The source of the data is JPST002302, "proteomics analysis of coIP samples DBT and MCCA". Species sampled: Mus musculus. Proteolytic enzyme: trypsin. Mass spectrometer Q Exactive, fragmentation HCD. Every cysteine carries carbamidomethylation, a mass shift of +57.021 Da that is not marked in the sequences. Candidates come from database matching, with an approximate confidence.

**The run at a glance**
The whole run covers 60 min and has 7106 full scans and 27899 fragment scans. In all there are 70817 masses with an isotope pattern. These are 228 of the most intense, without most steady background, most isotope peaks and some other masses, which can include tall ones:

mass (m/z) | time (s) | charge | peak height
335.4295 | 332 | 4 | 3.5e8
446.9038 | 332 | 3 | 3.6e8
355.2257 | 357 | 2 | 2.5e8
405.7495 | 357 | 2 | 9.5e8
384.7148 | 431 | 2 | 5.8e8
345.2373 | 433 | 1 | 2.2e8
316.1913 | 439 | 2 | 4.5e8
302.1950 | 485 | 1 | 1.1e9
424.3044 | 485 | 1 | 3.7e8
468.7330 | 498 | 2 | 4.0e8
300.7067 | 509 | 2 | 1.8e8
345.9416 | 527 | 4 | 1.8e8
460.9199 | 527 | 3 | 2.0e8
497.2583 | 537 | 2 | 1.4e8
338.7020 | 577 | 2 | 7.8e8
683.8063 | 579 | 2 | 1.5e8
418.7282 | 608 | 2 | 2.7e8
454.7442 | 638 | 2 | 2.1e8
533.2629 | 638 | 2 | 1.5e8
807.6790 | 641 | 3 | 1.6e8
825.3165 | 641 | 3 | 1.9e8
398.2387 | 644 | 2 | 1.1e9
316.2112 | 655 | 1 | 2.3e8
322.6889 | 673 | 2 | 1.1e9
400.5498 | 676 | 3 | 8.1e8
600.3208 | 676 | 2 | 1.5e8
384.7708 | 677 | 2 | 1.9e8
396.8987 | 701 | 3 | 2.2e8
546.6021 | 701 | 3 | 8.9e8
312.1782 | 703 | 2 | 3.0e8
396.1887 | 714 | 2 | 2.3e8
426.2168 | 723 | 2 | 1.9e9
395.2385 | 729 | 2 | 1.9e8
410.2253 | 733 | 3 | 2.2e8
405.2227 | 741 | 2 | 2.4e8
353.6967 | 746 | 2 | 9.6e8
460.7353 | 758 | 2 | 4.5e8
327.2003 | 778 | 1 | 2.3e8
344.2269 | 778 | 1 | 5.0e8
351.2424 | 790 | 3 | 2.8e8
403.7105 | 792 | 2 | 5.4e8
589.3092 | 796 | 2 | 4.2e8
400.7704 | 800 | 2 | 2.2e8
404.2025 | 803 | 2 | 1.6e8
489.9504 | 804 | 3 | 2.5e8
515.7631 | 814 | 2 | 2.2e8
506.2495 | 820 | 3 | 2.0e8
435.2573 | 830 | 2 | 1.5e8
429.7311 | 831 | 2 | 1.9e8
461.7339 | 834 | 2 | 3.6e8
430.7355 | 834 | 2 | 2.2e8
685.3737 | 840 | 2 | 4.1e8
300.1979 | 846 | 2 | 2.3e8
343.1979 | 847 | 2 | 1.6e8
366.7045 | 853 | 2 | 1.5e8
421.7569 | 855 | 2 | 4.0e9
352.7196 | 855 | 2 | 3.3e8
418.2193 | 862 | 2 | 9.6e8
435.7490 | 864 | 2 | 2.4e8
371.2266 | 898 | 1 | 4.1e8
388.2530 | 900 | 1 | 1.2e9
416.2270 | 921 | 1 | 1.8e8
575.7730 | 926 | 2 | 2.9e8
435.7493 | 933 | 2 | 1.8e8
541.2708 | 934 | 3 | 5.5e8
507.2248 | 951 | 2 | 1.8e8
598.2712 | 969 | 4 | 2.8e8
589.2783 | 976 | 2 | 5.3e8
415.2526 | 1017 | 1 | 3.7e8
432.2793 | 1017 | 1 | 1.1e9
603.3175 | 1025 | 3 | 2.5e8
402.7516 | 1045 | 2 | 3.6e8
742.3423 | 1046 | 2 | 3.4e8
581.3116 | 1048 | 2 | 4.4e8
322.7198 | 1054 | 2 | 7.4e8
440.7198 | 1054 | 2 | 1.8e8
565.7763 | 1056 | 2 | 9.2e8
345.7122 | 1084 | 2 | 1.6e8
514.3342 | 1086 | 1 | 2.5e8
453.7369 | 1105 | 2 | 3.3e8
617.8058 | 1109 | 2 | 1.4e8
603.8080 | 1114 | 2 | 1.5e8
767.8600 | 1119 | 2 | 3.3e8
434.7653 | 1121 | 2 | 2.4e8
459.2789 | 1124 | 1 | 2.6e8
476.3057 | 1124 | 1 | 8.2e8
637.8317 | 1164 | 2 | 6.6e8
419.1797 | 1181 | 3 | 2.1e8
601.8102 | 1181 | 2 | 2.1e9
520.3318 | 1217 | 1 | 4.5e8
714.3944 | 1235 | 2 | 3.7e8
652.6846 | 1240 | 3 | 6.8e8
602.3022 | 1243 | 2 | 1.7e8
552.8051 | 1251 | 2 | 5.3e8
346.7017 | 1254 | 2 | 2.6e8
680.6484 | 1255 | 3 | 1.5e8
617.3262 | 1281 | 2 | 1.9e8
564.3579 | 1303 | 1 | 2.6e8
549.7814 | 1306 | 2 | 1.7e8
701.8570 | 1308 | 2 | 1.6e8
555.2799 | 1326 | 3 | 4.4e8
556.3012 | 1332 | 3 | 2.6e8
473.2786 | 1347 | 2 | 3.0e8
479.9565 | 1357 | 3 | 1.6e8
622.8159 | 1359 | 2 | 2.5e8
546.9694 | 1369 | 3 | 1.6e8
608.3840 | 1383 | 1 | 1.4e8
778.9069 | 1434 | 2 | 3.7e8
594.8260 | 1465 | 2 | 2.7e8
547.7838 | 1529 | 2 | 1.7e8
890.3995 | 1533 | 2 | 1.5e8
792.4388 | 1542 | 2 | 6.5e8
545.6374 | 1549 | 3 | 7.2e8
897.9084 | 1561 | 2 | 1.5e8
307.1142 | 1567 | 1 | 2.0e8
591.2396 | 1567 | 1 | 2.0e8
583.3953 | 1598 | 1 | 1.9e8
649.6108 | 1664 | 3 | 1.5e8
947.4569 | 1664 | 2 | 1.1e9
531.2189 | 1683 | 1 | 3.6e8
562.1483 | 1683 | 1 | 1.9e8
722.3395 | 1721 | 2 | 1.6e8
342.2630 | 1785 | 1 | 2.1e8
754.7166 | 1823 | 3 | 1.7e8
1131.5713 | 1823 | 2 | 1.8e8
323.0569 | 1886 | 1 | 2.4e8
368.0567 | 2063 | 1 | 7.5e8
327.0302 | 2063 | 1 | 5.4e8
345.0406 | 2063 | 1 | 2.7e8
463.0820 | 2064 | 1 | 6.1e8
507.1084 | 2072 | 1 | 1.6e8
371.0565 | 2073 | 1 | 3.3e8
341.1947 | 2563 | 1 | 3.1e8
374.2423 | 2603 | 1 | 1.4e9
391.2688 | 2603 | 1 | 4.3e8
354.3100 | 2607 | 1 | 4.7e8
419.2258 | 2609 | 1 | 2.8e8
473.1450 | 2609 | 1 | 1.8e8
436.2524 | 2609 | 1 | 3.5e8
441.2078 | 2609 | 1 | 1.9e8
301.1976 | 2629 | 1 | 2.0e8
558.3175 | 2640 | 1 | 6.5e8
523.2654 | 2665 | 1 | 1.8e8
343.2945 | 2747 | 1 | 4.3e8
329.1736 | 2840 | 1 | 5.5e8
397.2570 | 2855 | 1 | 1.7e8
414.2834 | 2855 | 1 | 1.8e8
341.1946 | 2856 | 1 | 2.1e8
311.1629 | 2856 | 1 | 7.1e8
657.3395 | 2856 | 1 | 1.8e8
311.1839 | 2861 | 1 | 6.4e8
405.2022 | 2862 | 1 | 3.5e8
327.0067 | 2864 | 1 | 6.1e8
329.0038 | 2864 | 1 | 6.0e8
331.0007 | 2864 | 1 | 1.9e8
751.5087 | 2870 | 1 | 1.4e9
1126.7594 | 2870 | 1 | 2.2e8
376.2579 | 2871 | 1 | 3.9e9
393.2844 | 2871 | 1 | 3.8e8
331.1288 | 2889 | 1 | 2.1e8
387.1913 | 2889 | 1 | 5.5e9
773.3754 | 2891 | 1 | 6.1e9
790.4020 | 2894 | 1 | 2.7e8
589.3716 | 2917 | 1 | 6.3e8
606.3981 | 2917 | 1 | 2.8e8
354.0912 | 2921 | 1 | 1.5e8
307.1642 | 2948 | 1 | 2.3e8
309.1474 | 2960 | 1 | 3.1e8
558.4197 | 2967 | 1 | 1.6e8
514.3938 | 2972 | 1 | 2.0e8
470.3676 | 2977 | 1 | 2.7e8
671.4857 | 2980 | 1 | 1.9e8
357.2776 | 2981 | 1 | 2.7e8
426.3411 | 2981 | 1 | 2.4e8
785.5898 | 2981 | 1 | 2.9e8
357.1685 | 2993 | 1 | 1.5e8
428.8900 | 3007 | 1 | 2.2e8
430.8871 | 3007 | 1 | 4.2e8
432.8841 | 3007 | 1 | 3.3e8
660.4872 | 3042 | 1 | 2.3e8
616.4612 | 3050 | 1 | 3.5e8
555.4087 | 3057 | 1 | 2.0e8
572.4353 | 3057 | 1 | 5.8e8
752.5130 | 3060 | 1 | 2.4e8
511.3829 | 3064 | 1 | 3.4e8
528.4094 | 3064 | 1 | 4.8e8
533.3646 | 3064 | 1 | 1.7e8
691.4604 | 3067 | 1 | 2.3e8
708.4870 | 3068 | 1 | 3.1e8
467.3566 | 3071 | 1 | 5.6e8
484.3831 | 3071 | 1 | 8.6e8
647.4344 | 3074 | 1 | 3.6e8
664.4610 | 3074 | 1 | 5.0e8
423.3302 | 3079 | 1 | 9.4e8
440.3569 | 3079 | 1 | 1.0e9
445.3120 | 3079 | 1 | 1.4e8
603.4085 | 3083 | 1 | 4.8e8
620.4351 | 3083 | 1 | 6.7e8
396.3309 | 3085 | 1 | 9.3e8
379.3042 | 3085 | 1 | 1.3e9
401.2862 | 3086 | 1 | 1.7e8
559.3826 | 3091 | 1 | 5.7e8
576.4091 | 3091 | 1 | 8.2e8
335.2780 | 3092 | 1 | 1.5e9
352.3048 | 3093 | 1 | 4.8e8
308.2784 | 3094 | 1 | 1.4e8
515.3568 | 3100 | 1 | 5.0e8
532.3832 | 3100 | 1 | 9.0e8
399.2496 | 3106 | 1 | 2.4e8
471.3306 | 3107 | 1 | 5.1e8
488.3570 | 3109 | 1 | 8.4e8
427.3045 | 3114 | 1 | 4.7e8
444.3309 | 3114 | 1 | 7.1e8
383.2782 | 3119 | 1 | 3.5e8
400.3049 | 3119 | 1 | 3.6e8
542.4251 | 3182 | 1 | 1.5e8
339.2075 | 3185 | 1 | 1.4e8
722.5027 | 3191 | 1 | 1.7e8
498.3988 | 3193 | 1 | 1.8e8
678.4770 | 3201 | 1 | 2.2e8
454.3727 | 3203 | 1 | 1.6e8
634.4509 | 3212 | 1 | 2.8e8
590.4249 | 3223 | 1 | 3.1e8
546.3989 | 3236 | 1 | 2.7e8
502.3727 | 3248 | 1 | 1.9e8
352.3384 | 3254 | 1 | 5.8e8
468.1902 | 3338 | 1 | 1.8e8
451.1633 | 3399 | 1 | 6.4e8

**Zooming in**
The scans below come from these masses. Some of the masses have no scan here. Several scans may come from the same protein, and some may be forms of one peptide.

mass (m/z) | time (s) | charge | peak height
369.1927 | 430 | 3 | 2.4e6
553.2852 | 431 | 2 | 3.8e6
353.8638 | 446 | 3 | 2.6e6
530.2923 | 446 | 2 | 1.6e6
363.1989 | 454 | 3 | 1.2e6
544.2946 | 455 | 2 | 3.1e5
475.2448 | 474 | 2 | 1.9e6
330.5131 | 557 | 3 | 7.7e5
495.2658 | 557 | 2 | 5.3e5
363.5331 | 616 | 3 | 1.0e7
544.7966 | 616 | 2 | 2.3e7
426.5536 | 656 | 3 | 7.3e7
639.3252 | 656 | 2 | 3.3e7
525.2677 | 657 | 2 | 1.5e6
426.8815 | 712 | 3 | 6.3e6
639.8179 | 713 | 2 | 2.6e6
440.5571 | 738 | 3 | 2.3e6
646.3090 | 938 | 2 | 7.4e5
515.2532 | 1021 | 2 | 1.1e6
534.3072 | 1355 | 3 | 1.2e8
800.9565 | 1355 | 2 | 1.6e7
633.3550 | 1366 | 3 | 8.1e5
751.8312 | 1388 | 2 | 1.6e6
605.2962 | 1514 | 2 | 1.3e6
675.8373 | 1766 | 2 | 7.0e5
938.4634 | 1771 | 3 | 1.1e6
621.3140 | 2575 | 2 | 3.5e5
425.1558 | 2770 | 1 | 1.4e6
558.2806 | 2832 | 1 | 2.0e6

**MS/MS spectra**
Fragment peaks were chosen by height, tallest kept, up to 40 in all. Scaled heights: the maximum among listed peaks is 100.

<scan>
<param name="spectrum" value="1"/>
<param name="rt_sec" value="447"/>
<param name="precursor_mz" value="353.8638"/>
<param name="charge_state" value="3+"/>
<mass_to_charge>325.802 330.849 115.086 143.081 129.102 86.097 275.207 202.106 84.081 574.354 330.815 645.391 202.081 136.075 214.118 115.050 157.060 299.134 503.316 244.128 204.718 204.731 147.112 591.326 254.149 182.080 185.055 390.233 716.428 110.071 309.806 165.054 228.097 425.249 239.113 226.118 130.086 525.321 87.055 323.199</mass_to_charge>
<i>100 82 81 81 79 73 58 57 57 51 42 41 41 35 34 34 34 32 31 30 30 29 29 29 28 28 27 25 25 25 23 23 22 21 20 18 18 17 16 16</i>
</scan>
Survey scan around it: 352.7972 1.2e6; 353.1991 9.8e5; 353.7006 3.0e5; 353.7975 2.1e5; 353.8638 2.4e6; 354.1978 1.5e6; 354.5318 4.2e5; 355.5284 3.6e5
Peak assignments: 84.081 Imm-K-NH3, 86.097 Imm-L/I, 87.055 Imm-N, 129.102 y1-H2O, 130.086 y1-NH3, 147.112 y1, 185.055 b2-NH3, 202.081 b2, 214.118 AAA internal, 275.207 y2, 323.199 y6²⁺, 390.233 y3, 503.316 y4, 574.354 y5, 645.391 y6, 716.428 y7
Candidate sequences:
1. SNAAAAALDKK - high

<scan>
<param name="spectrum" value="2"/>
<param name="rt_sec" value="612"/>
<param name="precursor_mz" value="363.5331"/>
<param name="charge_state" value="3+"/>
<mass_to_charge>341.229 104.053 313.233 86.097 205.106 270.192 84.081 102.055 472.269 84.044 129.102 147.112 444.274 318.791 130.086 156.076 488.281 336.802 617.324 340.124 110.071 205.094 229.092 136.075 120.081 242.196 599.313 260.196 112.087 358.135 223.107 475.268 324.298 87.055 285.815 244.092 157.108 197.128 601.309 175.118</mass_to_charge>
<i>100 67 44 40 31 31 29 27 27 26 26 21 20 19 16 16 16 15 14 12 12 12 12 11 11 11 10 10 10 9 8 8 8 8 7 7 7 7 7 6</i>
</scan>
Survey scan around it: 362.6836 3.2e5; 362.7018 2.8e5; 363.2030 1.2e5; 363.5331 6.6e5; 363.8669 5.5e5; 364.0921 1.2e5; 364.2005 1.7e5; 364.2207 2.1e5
Peak assignments: 84.044 Imm-E-H2O, 84.081 Imm-K-NH3, 86.097 Imm-L/I, 87.055 Imm-N, 102.055 Imm-E, 104.053 Imm-M, 112.087 Imm-R-NH3, 129.102 y1-H2O, 130.086 y1-NH3, 147.112 y1, 229.092 NN internal, 242.196 a2, 244.092 EN internal, 260.196 y2, 270.192 b2, 313.233 a3, 340.124 ENN-H2O internal, 341.229 b3, 358.135 ENN internal, 444.274 a4, 472.269 b4, 488.281 y4, 599.313 y5-H2O, 601.309 b5, 617.324 y5
Candidate sequences:
1. RLAMENNIK - high

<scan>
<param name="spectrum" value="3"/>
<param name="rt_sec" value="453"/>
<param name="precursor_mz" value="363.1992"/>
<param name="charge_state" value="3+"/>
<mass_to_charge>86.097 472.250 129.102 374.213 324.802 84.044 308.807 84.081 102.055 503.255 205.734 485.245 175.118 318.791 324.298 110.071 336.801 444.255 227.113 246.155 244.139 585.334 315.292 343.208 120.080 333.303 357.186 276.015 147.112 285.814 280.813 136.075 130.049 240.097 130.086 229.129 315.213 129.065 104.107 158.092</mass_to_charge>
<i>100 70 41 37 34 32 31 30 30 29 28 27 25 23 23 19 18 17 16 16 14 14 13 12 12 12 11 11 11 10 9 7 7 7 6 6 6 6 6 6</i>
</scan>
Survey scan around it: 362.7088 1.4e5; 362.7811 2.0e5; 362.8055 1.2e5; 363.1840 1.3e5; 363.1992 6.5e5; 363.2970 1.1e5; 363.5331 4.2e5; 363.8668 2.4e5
Peak assignments: 84.044 Imm-E-H2O, 86.097 Imm-L/I, 102.055 Imm-E, 158.092 y1-NH3, 175.118 y1, 227.113 b2-NH3, 229.129 y2-NH3, 244.139 b2, 246.155 y2, 315.213 a3, 343.208 b3, 357.186 y3-NH3, 374.213 y3, 444.255 a4, 472.250 b4, 485.245 y4-H2O, 503.255 y4, 585.334 b5
Candidate sequences:
1. SRVEIEQAR - high

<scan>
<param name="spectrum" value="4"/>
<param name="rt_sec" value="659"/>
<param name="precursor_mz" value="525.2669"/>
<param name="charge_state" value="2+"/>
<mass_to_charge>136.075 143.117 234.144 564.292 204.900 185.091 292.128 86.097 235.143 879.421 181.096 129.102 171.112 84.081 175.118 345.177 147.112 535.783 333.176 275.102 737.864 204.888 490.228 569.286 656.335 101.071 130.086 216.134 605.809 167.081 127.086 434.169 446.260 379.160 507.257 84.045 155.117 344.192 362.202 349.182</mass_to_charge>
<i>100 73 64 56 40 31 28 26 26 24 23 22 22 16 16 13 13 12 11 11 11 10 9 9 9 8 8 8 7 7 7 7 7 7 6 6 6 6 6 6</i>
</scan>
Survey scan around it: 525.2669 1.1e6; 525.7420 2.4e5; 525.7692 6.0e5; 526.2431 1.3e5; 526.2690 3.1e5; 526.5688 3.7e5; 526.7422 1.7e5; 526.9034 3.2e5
Peak assignments: 84.045 Imm-Q-NH3, 84.081 Imm-K-NH3, 86.097 Imm-L/I, 101.071 Imm-Q, 129.102 y1-H2O, 130.086 y1-NH3, 143.117 a2, 147.112 y1, 171.112 b2, 333.176 y3, 345.177 b4, 434.169 SSQM internal, 446.260 y4, 879.421 y8
Candidate sequences:
1. AVSSQMIGQ(deam)K - high

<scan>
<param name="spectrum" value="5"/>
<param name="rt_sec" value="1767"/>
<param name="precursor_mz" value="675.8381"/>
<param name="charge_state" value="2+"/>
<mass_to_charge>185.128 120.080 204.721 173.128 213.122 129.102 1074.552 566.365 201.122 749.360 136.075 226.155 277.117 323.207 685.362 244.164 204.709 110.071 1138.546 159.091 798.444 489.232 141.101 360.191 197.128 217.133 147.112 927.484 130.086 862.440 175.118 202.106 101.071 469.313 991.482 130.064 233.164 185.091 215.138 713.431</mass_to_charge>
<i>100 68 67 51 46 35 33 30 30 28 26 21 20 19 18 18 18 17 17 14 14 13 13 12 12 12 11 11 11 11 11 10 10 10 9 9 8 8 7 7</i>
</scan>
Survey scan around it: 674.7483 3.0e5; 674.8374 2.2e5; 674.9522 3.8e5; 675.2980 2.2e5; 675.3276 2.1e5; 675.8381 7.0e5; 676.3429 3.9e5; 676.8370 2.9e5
Peak assignments: 120.080 Imm-F, 175.118 y1, 185.128 a2, 213.122 b2, 360.191 b3, 489.232 b4, 685.362 y6-CH4SO, 749.360 y6, 798.444 y7-CH4SO, 862.440 y7, 927.484 y8-CH4SO, 991.482 y8, 1074.552 y9-CH4SO, 1138.546 y9
Candidate sequences:
1. (+26)-SVFEIAM(ox)ELNR - medium

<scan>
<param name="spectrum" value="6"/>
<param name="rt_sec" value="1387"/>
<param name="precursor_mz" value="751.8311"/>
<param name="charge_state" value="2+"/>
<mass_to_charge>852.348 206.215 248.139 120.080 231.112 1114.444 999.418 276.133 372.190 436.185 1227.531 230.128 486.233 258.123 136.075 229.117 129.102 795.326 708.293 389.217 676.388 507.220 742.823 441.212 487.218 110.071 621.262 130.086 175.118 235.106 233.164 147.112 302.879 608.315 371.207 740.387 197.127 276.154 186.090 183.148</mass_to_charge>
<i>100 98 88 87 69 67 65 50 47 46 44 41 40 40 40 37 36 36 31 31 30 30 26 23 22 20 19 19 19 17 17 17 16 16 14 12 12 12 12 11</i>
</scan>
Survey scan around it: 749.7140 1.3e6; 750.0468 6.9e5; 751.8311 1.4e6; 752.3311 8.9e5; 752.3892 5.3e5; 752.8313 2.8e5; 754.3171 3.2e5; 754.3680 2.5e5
Peak assignments: 120.080 Imm-F, 129.102 y1-H2O, 130.086 y1-NH3, 147.112 y1, 229.117 LD internal, 248.139 a2, 258.123 b2-H2O, 276.133 b2, 276.154 y2, 371.207 b3-H2O, 372.190 b3-NH3, 389.217 b3, 436.185 y3, 486.233 b4-H2O, 487.218 b4-NH3, 507.220 y4, 621.262 y5, 708.293 y6, 742.823 parent-H2O²⁺, 795.326 y7, 852.348 y8, 999.418 y9, 1114.444 y10
Candidate sequences:
1. QFLDFGSSNACEK - high

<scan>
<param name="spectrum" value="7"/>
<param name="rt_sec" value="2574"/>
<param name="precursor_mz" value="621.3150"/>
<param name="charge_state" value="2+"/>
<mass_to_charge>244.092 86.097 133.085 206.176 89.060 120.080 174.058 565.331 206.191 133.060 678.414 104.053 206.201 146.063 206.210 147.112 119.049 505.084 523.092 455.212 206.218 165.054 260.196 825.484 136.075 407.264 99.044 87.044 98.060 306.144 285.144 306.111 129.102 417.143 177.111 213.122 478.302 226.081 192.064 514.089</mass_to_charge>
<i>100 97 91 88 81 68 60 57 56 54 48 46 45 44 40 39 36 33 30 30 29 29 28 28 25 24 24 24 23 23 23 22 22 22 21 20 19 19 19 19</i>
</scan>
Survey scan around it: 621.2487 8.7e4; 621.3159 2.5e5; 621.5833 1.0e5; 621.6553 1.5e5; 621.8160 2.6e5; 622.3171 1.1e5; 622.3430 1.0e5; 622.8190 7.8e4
Peak assignments: 86.097 Imm-L/I, 104.053 Imm-M, 120.080 Imm-F, 129.102 y1-H2O, 146.063 a1, 147.112 y1, 174.058 b1, 260.196 y2, 306.144 SAF internal, 407.264 y3, 417.143 b3, 478.302 y4, 565.331 y5, 678.414 y6, 825.484 y7
Candidate sequences:
1. (ac)-MDQFISAFLK - high

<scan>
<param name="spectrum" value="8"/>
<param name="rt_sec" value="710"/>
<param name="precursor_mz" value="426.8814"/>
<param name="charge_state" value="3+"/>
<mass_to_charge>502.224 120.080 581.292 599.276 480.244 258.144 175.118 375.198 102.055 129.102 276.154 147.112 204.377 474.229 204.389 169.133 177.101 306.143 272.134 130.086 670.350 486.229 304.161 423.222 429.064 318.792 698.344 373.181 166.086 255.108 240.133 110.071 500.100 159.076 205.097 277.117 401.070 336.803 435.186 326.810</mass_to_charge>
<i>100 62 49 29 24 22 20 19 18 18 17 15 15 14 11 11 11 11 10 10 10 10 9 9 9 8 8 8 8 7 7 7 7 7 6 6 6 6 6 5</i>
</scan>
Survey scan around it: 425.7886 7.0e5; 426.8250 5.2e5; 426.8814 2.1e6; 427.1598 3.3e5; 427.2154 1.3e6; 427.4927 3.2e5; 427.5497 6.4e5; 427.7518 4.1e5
Peak assignments: 102.055 Imm-E, 120.080 Imm-F, 129.102 y1-H2O, 130.086 y1-NH3, 147.112 y1, 159.076 TG internal, 177.101 GF-CO internal, 205.097 GF internal, 255.108 b2-NH3, 258.144 y2-H2O, 272.134 b2, 276.154 y2, 277.117 FQ(deam) internal, 306.143 TGF internal, 373.181 b3, 423.222 y3, 435.186 TGFQ(deam) internal, 474.229 a4, 480.244 y4, 502.224 b4, 581.292 y5, 599.276 b5, 670.350 a6, 698.344 b6
Candidate sequences:
1. DRTEPVTGFQ(deam)K - high

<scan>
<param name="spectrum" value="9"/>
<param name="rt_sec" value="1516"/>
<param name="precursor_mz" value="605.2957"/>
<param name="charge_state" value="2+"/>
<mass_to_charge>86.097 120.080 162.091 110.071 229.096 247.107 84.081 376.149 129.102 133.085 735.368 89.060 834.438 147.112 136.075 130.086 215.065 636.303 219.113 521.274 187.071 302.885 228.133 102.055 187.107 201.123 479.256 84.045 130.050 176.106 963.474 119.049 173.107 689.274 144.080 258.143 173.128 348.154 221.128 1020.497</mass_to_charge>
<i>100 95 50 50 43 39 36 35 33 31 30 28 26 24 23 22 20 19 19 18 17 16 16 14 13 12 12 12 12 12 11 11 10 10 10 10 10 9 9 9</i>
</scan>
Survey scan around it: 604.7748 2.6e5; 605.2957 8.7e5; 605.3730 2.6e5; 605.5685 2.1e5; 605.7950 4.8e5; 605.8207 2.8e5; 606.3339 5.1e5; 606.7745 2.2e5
Peak assignments: 84.045 Imm-E-H2O, 84.081 Imm-K-NH3, 86.097 Imm-L/I, 102.055 Imm-E, 129.102 y1-H2O, 130.086 y1-NH3, 147.112 y1, 219.113 a2, 229.096 b2-H2O, 247.107 b2, 348.154 a3, 376.149 b3, 735.368 y6, 834.438 y7, 963.474 y8
Candidate sequences:
1. M(ox)VEVCVESIK - fairly high

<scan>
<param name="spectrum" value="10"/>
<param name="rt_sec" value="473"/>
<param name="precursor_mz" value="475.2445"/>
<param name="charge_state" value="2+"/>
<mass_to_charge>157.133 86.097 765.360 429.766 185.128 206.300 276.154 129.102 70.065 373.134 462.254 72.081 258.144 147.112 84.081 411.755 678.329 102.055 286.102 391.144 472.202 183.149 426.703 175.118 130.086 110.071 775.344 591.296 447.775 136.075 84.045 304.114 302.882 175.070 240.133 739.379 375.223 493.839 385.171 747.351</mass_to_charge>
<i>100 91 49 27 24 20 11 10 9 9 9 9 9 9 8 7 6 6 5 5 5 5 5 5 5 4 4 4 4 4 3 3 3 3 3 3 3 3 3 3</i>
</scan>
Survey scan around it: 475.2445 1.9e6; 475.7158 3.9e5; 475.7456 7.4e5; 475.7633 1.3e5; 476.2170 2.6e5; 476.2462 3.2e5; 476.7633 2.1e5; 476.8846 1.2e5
Peak assignments: 72.081 Imm-V, 84.045 Imm-E-H2O, 84.081 Imm-K-NH3, 86.097 Imm-L/I, 102.055 Imm-E, 129.102 y1-H2O, 130.086 y1-NH3, 147.112 y1, 157.133 a2, 175.070 SS internal, 185.128 b2, 258.144 y2-H2O, 276.154 y2, 286.102 SSE-H2O internal, 304.114 SSE internal, 375.223 y3, 391.144 SSES internal, 462.254 y4, 591.296 y5, 678.329 y6, 747.351 y7-H2O, 765.360 y7
Candidate sequences:
1. ALSSESVEK - high

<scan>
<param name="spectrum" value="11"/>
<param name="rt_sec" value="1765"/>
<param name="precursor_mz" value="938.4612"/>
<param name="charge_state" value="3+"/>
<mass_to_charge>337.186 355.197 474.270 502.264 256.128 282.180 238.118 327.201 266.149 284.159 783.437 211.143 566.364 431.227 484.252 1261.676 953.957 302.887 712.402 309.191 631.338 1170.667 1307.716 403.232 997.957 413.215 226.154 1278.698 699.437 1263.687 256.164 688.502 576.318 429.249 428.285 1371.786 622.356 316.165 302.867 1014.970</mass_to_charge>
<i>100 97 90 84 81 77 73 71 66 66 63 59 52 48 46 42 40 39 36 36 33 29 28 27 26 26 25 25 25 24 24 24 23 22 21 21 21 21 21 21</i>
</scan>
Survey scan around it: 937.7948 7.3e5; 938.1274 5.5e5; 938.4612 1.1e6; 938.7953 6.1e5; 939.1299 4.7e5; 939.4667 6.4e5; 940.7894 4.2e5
Peak assignments: no ion series assigned
Candidate sequences: not identified

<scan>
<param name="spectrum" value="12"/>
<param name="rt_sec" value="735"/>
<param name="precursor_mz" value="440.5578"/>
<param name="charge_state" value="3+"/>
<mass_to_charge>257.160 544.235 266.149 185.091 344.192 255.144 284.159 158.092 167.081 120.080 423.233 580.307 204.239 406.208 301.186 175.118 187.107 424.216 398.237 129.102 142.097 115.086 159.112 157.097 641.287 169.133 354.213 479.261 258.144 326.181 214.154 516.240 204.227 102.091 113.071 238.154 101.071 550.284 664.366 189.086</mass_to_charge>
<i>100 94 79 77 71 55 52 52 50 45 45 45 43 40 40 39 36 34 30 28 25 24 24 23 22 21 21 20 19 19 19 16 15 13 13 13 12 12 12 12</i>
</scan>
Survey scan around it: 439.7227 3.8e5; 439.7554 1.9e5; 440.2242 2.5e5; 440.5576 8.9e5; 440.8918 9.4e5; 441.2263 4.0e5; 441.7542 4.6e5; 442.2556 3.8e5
Peak assignments: no ion series assigned
Candidate sequences: unassigned

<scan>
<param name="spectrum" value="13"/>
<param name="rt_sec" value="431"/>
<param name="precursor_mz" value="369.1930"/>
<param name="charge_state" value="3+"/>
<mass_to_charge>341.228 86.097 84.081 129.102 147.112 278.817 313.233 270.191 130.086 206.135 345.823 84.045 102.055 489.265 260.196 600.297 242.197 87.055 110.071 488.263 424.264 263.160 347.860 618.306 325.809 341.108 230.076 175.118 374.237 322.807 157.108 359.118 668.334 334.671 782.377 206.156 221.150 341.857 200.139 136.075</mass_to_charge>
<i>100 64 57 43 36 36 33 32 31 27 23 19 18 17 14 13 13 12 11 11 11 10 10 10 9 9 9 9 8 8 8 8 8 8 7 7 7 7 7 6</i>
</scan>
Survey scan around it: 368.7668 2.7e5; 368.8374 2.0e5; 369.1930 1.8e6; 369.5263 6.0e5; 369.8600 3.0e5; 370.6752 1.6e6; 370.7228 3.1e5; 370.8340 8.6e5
Against scan 2, this peptide measures about 16.98 Da heavier. The peaks in common include scan 2's b2, b3, y1 and y2.
Peak assignments: 84.045 Imm-E-H2O, 84.081 Imm-K-NH3, 86.097 Imm-L/I, 87.055 Imm-N, 102.055 Imm-E, 129.102 y1-H2O, 130.086 y1-NH3, 147.112 y1, 230.076 N(deam)N internal, 242.197 a2, 260.196 y2, 270.191 b2, 313.233 a3, 341.108 EN(deam)N-H2O internal, 341.228 b3, 347.860 parent-CH4SO³⁺, 359.118 EN(deam)N internal, 374.237 y3, 424.264 b4-CH4SO, 488.263 b4, 489.265 y4, 600.297 y5-H2O, 618.306 y5, 668.334 b6-CH4SO, 782.377 b7-CH4SO
Candidate sequences:
1. RLAM(ox)EN(deam)NIK - fairly high
2. RLAM(ox)ENN(deam)IK - very low

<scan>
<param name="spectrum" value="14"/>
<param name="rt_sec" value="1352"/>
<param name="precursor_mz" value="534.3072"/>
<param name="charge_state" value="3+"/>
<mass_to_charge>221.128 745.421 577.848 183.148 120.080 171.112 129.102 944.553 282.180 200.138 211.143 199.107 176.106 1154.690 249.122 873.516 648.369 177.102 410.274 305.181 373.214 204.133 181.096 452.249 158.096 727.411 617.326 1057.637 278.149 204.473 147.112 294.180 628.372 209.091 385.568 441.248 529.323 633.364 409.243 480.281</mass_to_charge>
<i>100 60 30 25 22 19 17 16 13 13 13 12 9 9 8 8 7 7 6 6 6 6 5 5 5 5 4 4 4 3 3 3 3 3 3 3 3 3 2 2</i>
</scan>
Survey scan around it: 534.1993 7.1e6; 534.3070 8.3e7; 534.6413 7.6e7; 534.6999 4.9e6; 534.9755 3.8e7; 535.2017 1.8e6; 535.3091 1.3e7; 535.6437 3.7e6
Peak assignments: 120.080 Imm-F, 129.102 y1-H2O, 147.112 y1, 171.112 PT-CO internal, 181.096 PT-H2O internal, 183.148 PI-CO internal, 199.107 PT internal, 200.138 AK internal, 204.133 y2, 211.143 PI internal, 221.128 a2, 249.122 b2, 282.180 PIA internal, 294.180 PPV internal, 305.181 y3, 373.214 y7²⁺, 409.243 PTPI internal, 410.274 PIAK internal, 441.248 PPVF internal, 452.249 y4, 480.281 PTPIA internal, 529.323 y10²⁺, 577.848 y11²⁺, 628.372 y12²⁺, 648.369 y6, 727.411 y7-H2O, 745.421 y7, 873.516 y8, 944.553 y9, 1057.637 y10, 1154.690 y11
Candidate sequences:
1. TFPTPIAKPPVFTGK - high

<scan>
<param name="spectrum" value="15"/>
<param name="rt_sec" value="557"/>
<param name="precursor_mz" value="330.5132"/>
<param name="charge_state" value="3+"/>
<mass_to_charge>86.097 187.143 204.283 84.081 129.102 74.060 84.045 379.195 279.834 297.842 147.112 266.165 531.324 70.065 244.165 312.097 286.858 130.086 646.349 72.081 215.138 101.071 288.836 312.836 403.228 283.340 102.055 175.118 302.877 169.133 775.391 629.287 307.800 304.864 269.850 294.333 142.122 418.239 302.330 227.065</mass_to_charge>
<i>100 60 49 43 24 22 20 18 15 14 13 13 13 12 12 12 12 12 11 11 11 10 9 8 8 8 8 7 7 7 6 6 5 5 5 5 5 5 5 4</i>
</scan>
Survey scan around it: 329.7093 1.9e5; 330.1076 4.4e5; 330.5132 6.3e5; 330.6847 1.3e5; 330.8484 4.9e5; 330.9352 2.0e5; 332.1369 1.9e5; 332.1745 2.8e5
Peak assignments: 74.060 y1²⁺, 84.045 Imm-E-H2O, 84.081 Imm-K-NH3, 86.097 Imm-L/I, 102.055 Imm-E, 129.102 y1-H2O, 130.086 y1-NH3, 147.112 y1, 187.143 a2, 215.138 b2, 266.165 y4²⁺, 379.195 y6-H2O²⁺, 418.239 y3, 531.324 y4, 646.349 y5, 775.391 y6
Candidate sequences:
1. TIEDLRDK - high

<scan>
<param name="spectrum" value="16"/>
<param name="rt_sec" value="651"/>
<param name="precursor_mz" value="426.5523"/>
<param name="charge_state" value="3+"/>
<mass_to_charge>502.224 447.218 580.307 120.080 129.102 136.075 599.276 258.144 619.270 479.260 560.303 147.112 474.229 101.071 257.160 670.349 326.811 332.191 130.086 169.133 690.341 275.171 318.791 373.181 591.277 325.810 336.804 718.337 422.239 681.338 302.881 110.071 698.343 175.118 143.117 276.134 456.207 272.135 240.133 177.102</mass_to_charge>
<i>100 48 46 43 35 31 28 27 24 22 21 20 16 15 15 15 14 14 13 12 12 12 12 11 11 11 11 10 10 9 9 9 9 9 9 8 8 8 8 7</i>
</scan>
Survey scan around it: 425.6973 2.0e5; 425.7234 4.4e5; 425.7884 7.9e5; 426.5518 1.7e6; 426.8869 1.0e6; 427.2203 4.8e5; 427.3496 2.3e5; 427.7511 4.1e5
Relative to scan 8, this peptide measures about 0.99 Da lighter. The peaks in common include scan 8's b2, b3, b4, b5, b6 and y1. Moved by the same mass: that scan's y2 to 275.171, y3 to 422.239, y4 to 479.260, y5 to 580.307.
Peak assignments: 101.071 Imm-Q, 120.080 Imm-F, 129.102 y1-H2O, 130.086 y1-NH3, 147.112 y1, 240.133 y4²⁺, 257.160 y2-H2O, 258.144 y2-NH3, 272.135 b2, 275.171 y2, 276.134 FQ internal, 373.181 b3, 422.239 y3, 474.229 a4, 479.260 y4, 502.224 b4, 580.307 y5, 599.276 b5, 670.349 a6, 698.343 b6
Candidate sequences:
1. DRTEPVTGFQK - high

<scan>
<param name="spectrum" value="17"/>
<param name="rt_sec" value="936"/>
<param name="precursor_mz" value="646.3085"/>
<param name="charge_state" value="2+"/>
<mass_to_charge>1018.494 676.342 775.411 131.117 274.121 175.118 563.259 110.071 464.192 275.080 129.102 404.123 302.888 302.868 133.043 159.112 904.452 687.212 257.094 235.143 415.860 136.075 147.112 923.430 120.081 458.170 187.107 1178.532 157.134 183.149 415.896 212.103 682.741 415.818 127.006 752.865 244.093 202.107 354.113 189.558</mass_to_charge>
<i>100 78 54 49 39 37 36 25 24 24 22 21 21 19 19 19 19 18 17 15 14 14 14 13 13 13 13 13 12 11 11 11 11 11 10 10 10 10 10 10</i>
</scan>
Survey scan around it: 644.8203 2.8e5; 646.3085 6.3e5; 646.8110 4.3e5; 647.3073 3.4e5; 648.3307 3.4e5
Peak assignments: 133.043 Imm-C(cam), 175.118 y1, 244.093 NQ(deam) internal, 274.121 b2, 275.080 CN internal, 404.123 CNQ(deam) internal, 464.192 y3, 563.259 y4, 676.342 y5, 775.411 y6, 904.452 y7, 1018.494 y8, 1178.532 y9
Candidate sequences:
1. ICNQ(deam)VLVCER - high

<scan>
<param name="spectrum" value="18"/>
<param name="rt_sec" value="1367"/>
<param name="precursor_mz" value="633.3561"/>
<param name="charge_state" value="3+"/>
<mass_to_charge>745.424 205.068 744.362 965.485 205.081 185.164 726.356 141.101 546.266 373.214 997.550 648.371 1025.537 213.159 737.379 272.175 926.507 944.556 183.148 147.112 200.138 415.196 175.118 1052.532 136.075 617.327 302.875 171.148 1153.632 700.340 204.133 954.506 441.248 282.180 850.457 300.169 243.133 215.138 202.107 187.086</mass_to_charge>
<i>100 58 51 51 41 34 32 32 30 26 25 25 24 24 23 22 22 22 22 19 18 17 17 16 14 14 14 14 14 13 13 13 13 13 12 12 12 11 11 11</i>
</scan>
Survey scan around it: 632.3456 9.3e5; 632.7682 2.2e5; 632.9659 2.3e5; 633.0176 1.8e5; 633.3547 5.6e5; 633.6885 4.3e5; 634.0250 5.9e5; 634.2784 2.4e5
Peak assignments: 147.112 y1, 200.138 AK internal, 204.133 y2, 282.180 PIA internal, 373.214 y7²⁺, 441.248 PPVF internal, 546.266 b4, 617.327 b11-NH3²⁺, 648.371 y6, 726.356 b6-H2O, 744.362 b6, 745.424 y7, 926.507 a8, 944.556 y9, 954.506 b8, 1025.537 b9, 1153.632 b10
Candidate sequences:
1. (+26)-DRTFPTPIAKPPVFTGK - very low

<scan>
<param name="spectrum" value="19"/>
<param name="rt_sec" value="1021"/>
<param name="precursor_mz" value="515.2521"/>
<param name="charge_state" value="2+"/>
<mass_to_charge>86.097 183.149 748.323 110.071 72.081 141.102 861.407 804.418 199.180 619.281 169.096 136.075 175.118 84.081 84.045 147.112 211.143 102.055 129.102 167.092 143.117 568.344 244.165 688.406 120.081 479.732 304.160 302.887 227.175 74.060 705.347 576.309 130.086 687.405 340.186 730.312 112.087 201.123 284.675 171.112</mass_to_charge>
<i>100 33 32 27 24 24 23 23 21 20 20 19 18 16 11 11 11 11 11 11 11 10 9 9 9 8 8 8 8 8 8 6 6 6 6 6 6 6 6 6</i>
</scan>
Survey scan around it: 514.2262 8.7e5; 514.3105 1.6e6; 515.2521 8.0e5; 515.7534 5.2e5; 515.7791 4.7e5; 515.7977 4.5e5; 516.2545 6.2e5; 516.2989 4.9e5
Peak assignments: 84.045 Imm-E-H2O, 86.097 Imm-L/I, 102.055 Imm-E, 112.087 Imm-R-NH3, 141.102 a2, 169.096 b2, 175.118 y1, 183.149 PI-CO internal, 211.143 PI internal, 304.160 y2, 340.186 PIQ(deam) internal, 479.732 y7²⁺, 619.281 y4, 730.312 y5-H2O, 748.323 y5, 861.407 y6
Candidate sequences:
1. APIQ(deam)WEER - high

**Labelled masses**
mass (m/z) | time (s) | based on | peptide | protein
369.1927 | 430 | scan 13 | RLAM(ox)EN(deam)NIK (site uncertain) | Dbt
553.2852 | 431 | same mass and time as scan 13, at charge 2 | RLAM(ox)EN(deam)NIK (site uncertain) | Dbt
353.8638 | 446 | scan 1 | SNAAAAALDKK | Myh6 (or a close relative)
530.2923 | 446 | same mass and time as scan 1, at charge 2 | SNAAAAALDKK | Myh6 (or a close relative)
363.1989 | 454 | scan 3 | SRVEIEQAR | Acad10
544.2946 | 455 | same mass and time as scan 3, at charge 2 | SRVEIEQAR | Acad10
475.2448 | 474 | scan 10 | ALSSESVEK | Pdk4
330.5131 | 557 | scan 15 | TIEDLRDK | Krt19 (or a close relative)
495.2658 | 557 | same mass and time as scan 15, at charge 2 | TIEDLRDK | Krt19 (or a close relative)
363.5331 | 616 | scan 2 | RLAMENNIK | Dbt
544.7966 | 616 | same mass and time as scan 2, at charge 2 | RLAMENNIK | Dbt
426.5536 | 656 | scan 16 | DRTEPVTGFQK | Dbt
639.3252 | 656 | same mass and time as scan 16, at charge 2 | DRTEPVTGFQK | Dbt
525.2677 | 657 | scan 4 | AVSSQMIGQ(deam)K | Sucla2
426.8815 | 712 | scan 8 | DRTEPVTGFQ(deam)K | Dbt
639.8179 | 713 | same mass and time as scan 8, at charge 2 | DRTEPVTGFQ(deam)K | Dbt
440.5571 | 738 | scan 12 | not assigned | -
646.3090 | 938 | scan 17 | ICNQ(deam)VLVCER | Sucla2
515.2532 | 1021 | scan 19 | APIQ(deam)WEER | Idh3a
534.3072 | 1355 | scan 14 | TFPTPIAKPPVFTGK | Dbt
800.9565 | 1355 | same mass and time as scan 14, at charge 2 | TFPTPIAKPPVFTGK | Dbt
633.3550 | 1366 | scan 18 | (+26)-DRTFPTPIAKPPVFTGK (only a guess) | Dbt, if the peptide is right
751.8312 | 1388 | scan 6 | QFLDFGSSNACEK | Pdk2
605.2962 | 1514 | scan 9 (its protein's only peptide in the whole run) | M(ox)VEVCVESIK | Cyp19a1 (rests on one peptide)
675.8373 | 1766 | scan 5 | (+26)-SVFEIAM(ox)ELNR (uncertain) | Dbt, if the peptide is right
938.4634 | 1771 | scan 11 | not assigned | -
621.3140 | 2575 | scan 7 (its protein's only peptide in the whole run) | (ac)-MDQFISAFLK | Ifi47 (rests on one peptide)
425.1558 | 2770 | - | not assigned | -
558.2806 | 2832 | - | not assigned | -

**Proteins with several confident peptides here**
- Scans 2, 8, 13, 14 and 16: 3 peptides of Lipoamide acyltransferase component of branched-chain alpha-keto acid dehydrogenase complex, mitochondrial (Dbt, P53395). These scans cover residues 179-187 and 236-261 of its 482 residues. Scans 5 and 18 may belong here too.
- Scans 4 and 17: 2 peptides of Succinate--CoA ligase [ADP-forming] subunit beta, mitochondrial (Sucla2, Q9Z2I9). These scans cover residues 130-139 and 151-160 of its 463 residues.